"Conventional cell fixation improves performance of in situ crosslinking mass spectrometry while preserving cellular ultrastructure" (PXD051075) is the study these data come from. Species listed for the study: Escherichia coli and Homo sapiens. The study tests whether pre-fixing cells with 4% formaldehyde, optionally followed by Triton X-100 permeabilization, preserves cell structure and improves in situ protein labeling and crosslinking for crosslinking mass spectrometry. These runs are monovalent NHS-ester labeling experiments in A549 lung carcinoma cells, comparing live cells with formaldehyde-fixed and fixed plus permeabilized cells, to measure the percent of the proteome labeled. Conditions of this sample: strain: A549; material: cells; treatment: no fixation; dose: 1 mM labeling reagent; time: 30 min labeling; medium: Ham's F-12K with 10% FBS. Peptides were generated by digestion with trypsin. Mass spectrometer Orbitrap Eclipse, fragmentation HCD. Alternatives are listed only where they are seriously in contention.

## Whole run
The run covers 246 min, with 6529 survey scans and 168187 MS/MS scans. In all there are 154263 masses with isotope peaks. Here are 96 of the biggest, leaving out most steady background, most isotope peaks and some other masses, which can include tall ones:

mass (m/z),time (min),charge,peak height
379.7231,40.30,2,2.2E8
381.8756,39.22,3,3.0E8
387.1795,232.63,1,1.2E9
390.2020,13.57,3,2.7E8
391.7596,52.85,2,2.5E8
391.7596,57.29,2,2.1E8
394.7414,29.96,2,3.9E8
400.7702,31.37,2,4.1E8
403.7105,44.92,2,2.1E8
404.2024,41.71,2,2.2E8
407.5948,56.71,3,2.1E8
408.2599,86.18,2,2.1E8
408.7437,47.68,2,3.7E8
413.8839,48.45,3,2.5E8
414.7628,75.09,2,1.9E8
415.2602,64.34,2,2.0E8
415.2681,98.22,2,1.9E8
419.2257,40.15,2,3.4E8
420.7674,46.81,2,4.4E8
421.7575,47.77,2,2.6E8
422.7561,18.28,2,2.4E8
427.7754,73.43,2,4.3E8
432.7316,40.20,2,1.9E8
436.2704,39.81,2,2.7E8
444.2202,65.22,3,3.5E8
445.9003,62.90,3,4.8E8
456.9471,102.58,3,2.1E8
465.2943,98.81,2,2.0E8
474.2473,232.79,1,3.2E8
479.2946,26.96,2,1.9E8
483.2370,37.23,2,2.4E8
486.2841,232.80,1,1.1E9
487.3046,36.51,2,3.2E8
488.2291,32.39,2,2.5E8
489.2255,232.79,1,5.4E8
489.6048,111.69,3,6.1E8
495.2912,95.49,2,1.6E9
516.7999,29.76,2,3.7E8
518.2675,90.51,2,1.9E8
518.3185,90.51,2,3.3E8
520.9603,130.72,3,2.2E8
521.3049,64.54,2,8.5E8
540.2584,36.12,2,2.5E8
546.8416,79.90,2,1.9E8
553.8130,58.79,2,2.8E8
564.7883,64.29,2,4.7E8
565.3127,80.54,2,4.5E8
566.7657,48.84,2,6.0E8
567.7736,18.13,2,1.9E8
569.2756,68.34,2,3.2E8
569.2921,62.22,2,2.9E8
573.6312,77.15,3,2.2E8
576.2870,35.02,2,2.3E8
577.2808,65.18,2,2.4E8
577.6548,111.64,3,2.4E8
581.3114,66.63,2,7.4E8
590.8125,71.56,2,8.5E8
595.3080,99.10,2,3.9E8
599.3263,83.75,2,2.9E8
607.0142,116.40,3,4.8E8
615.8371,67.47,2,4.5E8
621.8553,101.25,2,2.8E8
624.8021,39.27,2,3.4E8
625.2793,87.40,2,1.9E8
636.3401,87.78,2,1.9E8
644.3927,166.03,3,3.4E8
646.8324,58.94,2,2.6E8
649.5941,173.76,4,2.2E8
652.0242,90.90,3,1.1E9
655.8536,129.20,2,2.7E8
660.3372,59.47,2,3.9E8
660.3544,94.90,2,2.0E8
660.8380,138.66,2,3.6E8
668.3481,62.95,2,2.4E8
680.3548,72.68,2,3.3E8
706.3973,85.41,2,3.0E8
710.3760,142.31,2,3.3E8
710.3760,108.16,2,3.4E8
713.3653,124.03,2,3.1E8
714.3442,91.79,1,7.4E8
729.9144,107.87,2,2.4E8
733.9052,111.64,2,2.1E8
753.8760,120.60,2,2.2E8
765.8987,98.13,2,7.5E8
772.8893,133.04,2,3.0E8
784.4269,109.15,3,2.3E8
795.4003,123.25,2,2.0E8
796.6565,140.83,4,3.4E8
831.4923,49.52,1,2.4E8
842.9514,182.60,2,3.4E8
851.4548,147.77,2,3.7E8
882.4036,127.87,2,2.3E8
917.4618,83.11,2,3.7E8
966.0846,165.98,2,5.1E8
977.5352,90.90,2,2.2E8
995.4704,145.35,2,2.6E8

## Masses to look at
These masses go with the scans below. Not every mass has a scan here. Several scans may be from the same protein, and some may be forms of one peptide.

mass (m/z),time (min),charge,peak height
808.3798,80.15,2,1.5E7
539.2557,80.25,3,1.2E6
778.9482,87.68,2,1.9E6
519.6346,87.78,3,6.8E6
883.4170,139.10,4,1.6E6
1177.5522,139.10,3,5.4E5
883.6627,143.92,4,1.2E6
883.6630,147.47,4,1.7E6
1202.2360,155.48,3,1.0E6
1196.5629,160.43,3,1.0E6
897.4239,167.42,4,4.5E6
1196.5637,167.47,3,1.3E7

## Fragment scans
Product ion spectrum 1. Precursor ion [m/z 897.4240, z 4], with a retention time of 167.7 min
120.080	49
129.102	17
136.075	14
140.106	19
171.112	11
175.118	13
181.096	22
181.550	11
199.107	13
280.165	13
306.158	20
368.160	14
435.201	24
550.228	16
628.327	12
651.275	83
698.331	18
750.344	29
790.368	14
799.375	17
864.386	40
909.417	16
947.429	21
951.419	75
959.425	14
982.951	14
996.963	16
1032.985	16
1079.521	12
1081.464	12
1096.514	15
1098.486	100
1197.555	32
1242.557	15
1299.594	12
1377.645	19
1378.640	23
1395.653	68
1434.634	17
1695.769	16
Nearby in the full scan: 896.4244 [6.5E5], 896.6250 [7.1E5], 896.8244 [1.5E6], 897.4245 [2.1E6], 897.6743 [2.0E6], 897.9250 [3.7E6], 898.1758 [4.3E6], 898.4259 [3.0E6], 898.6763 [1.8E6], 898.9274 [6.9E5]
Assignment: EGAKLEC[+57.0215]GGGPWGNK[+56.0262]GYFVQPTVFSNVTDEMR [moderate, 70%]
What each peak is: [(175.118, "y1"), (306.158, "y2"), (435.201, "y3"), (550.228, "y4"), (651.275, "y5"), (750.344, "y6"), (864.386, "y7"), (951.419, "y8"), (1098.486, "y9"), (1197.555, "y10"), (1395.653, "y12"), (698.331, "y12²⁺"), (628.327, "b6"), (959.425, "b10"), (1242.557, "b12"), (799.375, "b15²⁺"), (909.417, "b17²⁺"), (982.951, "b18²⁺"), (1096.514, "b20²⁺"), (1081.464, "y9-NH3"), (1377.645, "y12-H2O"), (1378.640, "y12-NH3"), (790.368, "b15-H2O²⁺"), (171.112, "PT-CO internal"), (181.096, "PT-H2O internal"), (199.107, "PT internal"), (368.160, "GYF internal"), (120.080, "imm. F"), (136.075, "imm. Y")]

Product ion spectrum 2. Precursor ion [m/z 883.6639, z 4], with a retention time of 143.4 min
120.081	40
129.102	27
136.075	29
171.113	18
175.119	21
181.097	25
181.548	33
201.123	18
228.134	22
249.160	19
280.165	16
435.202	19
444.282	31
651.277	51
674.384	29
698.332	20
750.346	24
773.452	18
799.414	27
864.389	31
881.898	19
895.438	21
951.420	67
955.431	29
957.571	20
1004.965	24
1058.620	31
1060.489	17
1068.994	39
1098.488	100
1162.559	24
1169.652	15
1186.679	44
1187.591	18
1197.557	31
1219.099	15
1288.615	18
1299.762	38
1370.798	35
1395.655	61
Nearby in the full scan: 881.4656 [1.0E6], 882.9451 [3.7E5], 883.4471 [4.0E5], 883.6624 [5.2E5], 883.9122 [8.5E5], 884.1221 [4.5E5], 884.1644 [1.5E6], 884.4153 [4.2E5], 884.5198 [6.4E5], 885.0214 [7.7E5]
Assignment: EGAKLEC[+57.0215]GGGPWGN[+0.9840]KGYFVQPTVFSNVTDEMR [moderate, 70%]
What each peak is: [(175.119, "y1"), (435.202, "y3"), (651.277, "y5"), (750.346, "y6"), (864.389, "y7"), (951.420, "y8"), (1098.488, "y9"), (1197.557, "y10"), (1395.655, "y12"), (698.332, "y12²⁺"), (881.898, "b17²⁺"), (955.431, "b18²⁺"), (1004.965, "b19²⁺"), (1068.994, "b20²⁺"), (1060.489, "b20-NH3²⁺"), (201.123, "TV internal"), (228.134, "VQ internal"), (120.081, "imm. F"), (136.075, "imm. Y")]

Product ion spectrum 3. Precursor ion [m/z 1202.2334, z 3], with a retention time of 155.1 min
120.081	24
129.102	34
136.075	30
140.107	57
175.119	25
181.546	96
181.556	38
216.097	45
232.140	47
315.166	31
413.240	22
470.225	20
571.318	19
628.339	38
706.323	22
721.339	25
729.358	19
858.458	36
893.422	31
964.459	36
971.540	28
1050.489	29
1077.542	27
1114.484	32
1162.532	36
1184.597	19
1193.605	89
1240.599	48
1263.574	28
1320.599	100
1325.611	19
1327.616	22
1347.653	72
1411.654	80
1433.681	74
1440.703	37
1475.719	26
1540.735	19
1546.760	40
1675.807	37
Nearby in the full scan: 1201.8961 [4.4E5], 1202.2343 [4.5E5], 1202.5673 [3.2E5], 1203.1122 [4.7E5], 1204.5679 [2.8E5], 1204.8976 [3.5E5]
Assignment: EGAKLEC[+57.0215]GGGPWGNK[+56.0262]GYFVQPTVFSNVTDEM[+15.9949]R via the M+2 peak [low, 40%]
What each peak is: [(175.119, "y1"), (1114.484, "y9"), (1411.654, "y12"), (706.323, "y12²⁺"), (893.422, "y15²⁺"), (628.339, "b6"), (1050.489, "y9-CH4SO"), (1347.653, "y12-CH4SO"), (1475.719, "y13-CH4SO"), (120.081, "imm. F"), (136.075, "imm. Y")]

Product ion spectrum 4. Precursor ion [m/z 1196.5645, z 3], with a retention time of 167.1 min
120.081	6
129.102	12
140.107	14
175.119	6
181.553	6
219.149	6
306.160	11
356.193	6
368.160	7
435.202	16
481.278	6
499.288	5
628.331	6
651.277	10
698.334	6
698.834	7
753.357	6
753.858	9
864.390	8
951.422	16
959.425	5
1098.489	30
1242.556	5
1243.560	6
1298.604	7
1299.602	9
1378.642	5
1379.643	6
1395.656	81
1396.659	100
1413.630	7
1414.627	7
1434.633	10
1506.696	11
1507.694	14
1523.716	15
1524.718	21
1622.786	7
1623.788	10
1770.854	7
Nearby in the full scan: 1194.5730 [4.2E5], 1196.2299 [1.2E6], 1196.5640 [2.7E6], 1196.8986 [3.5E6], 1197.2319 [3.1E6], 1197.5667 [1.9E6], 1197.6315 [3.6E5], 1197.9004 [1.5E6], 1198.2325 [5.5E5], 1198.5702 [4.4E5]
Assignment: EGAKLEC[+57.0215]GGGPWGNK[+57.0215]GYFVQPTVFSNVTDEMR [moderate, 70%]
What each peak is: [(175.119, "y1"), (306.160, "y2"), (435.202, "y3"), (651.277, "y5"), (864.390, "y7"), (951.422, "y8"), (1098.489, "y9"), (1298.604, "y11"), (1395.656, "y12"), (698.334, "y12²⁺"), (1523.716, "y13"), (1622.786, "y14"), (499.288, "b5"), (628.331, "b6"), (959.425, "b10"), (1242.556, "b12"), (1413.630, "b14"), (1378.642, "y12-NH3"), (1506.696, "y13-NH3"), (753.357, "y13-H2O²⁺"), (481.278, "b5-H2O"), (368.160, "GYF internal"), (120.081, "imm. F"), (698.834, "y12²⁺ iso1"), (753.858, "y13-H2O²⁺ iso1"), (1243.560, "b12 iso1"), (1299.602, "y11 iso1"), (1379.643, "y12-NH3 iso1"), (1396.659, "y12 iso1"), (1414.627, "b14 iso1"), (1507.694, "y13-NH3 iso1"), (1524.718, "y13 iso1"), (1623.788, "y14 iso1")]

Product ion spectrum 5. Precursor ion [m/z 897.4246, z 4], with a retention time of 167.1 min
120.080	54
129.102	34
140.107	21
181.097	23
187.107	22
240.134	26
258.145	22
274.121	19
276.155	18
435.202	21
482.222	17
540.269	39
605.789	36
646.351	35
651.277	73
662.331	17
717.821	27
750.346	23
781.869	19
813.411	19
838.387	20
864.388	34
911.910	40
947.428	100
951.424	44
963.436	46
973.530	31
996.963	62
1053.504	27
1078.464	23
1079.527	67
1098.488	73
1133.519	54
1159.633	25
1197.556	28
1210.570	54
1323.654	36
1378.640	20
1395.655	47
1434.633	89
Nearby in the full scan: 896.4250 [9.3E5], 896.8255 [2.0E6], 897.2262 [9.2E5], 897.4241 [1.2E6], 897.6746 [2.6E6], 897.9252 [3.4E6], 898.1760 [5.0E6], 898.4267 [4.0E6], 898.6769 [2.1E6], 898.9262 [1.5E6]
Assignment: EGAKLEC[+57.0215]GGGPWGNK[+56.0262]GYFVQPTVFSNVTDEMR [very low, 25%]; or EGAK[+56.0262]LEC[+57.0215]GGGPWGNKGYFVQPTVFSNVTDEMR [very low, 10%]
What each peak is (top candidate): [(435.202, "y3"), (651.277, "y5"), (750.346, "y6"), (864.388, "y7"), (951.424, "y8"), (1098.488, "y9"), (1197.556, "y10"), (1395.655, "y12"), (1378.640, "y12-NH3"), (120.080, "imm. F")]

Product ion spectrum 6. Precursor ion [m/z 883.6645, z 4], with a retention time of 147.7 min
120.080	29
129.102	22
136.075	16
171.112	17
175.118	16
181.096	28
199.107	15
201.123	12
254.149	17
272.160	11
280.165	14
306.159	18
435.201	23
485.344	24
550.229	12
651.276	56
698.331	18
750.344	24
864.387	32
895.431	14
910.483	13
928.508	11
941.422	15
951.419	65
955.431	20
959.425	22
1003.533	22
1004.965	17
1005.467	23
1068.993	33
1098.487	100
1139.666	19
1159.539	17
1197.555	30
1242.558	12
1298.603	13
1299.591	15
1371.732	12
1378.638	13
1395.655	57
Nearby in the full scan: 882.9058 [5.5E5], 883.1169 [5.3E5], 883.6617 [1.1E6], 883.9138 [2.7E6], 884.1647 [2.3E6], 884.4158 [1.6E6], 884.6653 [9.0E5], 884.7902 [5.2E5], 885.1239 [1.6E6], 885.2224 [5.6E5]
Assignment: EGAKLEC[+57.0215]GGGPWGN[+0.9840]KGYFVQPTVFSNVTDEMR [high, 90%]
What each peak is: [(175.118, "y1"), (306.159, "y2"), (435.201, "y3"), (550.229, "y4"), (651.276, "y5"), (750.344, "y6"), (864.387, "y7"), (951.419, "y8"), (1098.487, "y9"), (1197.555, "y10"), (1298.603, "y11"), (1395.655, "y12"), (698.331, "y12²⁺"), (959.425, "b10"), (1242.558, "b12"), (955.431, "b18²⁺"), (1004.965, "b19²⁺"), (1068.993, "b20²⁺"), (1378.638, "y12-NH3"), (941.422, "b10-H2O"), (1159.539, "b22-NH3²⁺"), (171.112, "PT-CO internal"), (181.096, "PT-H2O internal"), (199.107, "PT internal"), (201.123, "TV internal"), (120.080, "imm. F"), (136.075, "imm. Y"), (1005.467, "b19²⁺ iso1")]

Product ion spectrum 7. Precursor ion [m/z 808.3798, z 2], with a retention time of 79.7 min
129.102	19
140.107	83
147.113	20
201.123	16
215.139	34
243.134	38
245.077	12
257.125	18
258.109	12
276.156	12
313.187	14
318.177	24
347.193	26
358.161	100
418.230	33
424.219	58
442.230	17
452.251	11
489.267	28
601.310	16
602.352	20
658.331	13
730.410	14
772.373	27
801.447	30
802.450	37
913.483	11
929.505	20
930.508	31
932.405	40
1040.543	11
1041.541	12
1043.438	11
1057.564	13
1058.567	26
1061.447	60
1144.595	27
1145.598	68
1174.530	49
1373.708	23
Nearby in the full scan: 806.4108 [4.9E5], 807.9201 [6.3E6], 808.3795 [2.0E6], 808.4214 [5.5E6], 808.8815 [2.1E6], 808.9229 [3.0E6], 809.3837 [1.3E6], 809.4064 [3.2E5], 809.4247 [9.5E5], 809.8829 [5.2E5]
Assignment: EGAK[+56.0262]LEC[+57.0215]GGGPWGNK [high, 90%]
What each peak is: [(147.113, "y1"), (318.177, "y3"), (601.310, "y5"), (658.331, "y6"), (772.373, "y8"), (932.405, "y9"), (1061.447, "y10"), (1174.530, "y11"), (258.109, "b3"), (442.230, "b4"), (129.102, "y1-H2O"), (1043.438, "y10-H2O"), (424.219, "b4-H2O"), (313.187, "GAK[+56.0262] internal")]

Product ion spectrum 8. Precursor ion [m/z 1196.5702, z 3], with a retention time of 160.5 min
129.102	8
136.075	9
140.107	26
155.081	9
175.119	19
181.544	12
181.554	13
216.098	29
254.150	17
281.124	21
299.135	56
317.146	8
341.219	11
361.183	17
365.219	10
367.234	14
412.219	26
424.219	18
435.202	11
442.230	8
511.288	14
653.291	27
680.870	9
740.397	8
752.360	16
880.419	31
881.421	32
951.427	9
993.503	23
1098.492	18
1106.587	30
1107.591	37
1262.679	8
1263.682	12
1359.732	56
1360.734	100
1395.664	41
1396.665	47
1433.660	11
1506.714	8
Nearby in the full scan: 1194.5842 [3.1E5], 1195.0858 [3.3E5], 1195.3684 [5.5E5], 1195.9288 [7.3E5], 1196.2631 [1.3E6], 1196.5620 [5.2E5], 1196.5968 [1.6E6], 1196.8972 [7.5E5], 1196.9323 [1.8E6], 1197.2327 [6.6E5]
Assignment: EGAK[+56.0262]LEC[+57.0215]GGGPWGNKGYFVQPTVFSNVTDEMR via the M+1 peak [low, 40%]
What each peak is: [(175.119, "y1"), (435.202, "y3"), (951.427, "y8"), (1098.492, "y9"), (1395.664, "y12"), (442.230, "b4"), (424.219, "b4-H2O"), (136.075, "imm. Y"), (1396.665, "y12 iso1")]

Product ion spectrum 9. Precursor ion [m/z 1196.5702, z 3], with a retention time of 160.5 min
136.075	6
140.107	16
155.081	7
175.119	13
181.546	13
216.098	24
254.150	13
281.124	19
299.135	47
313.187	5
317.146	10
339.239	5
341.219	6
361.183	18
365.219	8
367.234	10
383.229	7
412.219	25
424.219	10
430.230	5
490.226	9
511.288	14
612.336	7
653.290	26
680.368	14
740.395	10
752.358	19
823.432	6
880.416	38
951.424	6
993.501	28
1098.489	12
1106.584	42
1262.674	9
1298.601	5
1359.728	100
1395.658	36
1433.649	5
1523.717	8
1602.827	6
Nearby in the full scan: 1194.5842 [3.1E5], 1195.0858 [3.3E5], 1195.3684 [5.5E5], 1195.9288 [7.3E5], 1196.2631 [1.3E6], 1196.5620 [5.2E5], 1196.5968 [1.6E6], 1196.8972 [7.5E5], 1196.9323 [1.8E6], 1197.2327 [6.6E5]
Assignment: EGAK[+56.0262]LEC[+57.0215]GGGPWGNKGYFVQPTVFSNVTDEMR via the M+1 peak [very low, 30%]; or EGAKLEC[+57.0215]GGGPWGNK[+56.0262]GYFVQPTVFSNVTDEMR via the M+1 peak [very low, 5%]
What each peak is (top candidate): [(175.119, "y1"), (951.424, "y8"), (1098.489, "y9"), (1395.658, "y12"), (1523.717, "y13"), (424.219, "b4-H2O"), (136.075, "imm. Y")]

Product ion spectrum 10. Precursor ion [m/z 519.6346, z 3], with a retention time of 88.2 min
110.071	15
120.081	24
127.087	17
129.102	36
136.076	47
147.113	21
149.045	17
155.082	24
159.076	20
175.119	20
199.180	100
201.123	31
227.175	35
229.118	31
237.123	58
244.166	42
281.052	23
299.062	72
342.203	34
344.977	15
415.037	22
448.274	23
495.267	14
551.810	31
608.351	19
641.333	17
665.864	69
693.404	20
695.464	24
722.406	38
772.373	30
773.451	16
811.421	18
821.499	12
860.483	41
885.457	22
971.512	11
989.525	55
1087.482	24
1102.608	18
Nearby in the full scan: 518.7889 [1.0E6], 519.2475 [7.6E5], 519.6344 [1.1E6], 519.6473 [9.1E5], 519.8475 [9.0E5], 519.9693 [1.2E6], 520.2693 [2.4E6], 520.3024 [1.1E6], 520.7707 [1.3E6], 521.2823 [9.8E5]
Assignment: ILDLIESGKK[+56.0262]EGAK [low, 45%]; or ILDLIESGK[+56.0262]KEGAK [low, 40%]
What each peak is (top candidate): [(147.113, "y1"), (773.451, "y7"), (860.483, "y8"), (989.525, "y9"), (495.267, "y9²⁺"), (1102.608, "y10"), (551.810, "y10²⁺"), (608.351, "y11²⁺"), (665.864, "y12²⁺"), (722.406, "y13²⁺"), (227.175, "b2"), (342.203, "b3"), (129.102, "y1-H2O"), (201.123, "y2-NH3"), (971.512, "y9-H2O"), (199.180, "a2"), (229.118, "LD internal")]

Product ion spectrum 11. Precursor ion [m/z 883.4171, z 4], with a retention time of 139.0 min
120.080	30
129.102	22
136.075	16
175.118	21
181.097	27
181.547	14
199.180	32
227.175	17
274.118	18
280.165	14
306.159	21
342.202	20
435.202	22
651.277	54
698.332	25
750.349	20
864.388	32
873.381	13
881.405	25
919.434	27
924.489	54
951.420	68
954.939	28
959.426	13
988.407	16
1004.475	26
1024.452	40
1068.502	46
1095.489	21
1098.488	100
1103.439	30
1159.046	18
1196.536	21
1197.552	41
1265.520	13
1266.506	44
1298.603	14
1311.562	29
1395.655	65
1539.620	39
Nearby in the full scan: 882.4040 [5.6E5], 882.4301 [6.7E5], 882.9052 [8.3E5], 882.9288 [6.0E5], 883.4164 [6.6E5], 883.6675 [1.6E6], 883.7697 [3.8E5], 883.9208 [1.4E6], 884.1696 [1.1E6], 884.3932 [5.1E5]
Compared with scan 6, this peptide measures about 0.99 Da lighter. Recurring here: scan 6's y6, y7, y8, y9, y10, y11, y12 and y12²⁺. Moved by the same mass, divided by the ion's charge: that scan's b18²⁺ to 954.939, b19²⁺ to 1004.475, b20²⁺ to 1068.502.
Assignment: EGAKLEC[+57.0215]GGGPWGNKGYFVQPTVFSNVTDEMR [high, 90%]
What each peak is: [(175.118, "y1"), (306.159, "y2"), (435.202, "y3"), (651.277, "y5"), (750.349, "y6"), (864.388, "y7"), (951.420, "y8"), (1098.488, "y9"), (1197.552, "y10"), (1298.603, "y11"), (1395.655, "y12"), (698.332, "y12²⁺"), (959.426, "b10"), (881.405, "b17²⁺"), (954.939, "b18²⁺"), (1004.475, "b19²⁺"), (1068.502, "b20²⁺"), (1159.046, "b22-NH3²⁺"), (120.080, "imm. F"), (136.075, "imm. Y")]

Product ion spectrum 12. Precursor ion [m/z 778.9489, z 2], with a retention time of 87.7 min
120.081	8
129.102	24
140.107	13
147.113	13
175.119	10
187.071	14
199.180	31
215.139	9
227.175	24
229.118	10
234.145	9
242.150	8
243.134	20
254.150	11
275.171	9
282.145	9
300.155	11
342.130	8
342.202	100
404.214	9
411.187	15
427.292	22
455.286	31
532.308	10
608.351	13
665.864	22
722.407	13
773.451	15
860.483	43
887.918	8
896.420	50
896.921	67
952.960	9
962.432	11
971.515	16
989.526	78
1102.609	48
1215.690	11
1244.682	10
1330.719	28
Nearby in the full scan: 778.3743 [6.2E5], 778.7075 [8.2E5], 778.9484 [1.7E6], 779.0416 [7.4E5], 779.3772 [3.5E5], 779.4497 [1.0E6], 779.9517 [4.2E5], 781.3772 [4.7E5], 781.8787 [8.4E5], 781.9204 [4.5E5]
Assignment: ILDLIESGK[+56.0262]KEGAK [high, 85%]
What each peak is: [(147.113, "y1"), (275.171, "y3"), (404.214, "y4"), (532.308, "y5"), (773.451, "y7"), (860.483, "y8"), (989.526, "y9"), (1102.609, "y10"), (1215.690, "y11"), (608.351, "y11²⁺"), (1330.719, "y12"), (665.864, "y12²⁺"), (722.407, "y13²⁺"), (227.175, "b2"), (342.202, "b3"), (455.286, "b4"), (129.102, "y1-H2O"), (971.515, "y9-H2O"), (199.180, "a2"), (427.292, "a4"), (187.071, "EG internal"), (215.139, "IE-CO internal"), (229.118, "LD internal"), (242.150, "GK[+56.0262] internal"), (243.134, "IE internal")]

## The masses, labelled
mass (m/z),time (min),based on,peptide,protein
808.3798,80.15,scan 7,EGAK[+56.0262]LEC[+57.0215]GGGPWGNK,ALDH1A1
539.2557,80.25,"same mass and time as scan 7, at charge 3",EGAK[+56.0262]LEC[+57.0215]GGGPWGNK,ALDH1A1
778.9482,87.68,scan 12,ILDLIESGK[+56.0262]KEGAK,ALDH1A1
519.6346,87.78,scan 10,ILDLIESGKK[+56.0262]EGAK (site uncertain),ALDH1A1
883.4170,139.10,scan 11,EGAKLEC[+57.0215]GGGPWGNKGYFVQPTVFSNVTDEMR,ALDH1A1
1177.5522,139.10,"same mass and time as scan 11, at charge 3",EGAKLEC[+57.0215]GGGPWGNKGYFVQPTVFSNVTDEMR,ALDH1A1
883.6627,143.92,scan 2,EGAKLEC[+57.0215]GGGPWGN[+0.9840]KGYFVQPTVFSNVTDEMR (uncertain),"ALDH1A1, if the peptide is right"
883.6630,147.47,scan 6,EGAKLEC[+57.0215]GGGPWGN[+0.9840]KGYFVQPTVFSNVTDEMR,ALDH1A1
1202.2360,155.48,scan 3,EGAKLEC[+57.0215]GGGPWGNK[+56.0262]GYFVQPTVFSNVTDEM[+15.9949]R via the M+2 peak (only a guess),"ALDH1A1, if the peptide is right"
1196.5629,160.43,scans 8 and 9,EGAK[+56.0262]LEC[+57.0215]GGGPWGNKGYFVQPTVFSNVTDEMR via the M+1 peak (only a guess),"ALDH1A1, if the peptide is right"
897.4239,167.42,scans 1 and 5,EGAKLEC[+57.0215]GGGPWGNK[+56.0262]GYFVQPTVFSNVTDEMR (uncertain),"ALDH1A1, if the peptide is right"
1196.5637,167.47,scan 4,EGAKLEC[+57.0215]GGGPWGNK[+57.0215]GYFVQPTVFSNVTDEMR (uncertain),"ALDH1A1, if the peptide is right"

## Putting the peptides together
- Scans 6, 7, 10, 11 and 12: 3 peptides of Aldehyde dehydrogenase 1A1 (ALDH1A1, P00352). These scans cover residues 354-395 of its 501 residues. Scans 1, 2, 3, 4, 5, 8 and 9 may belong here too.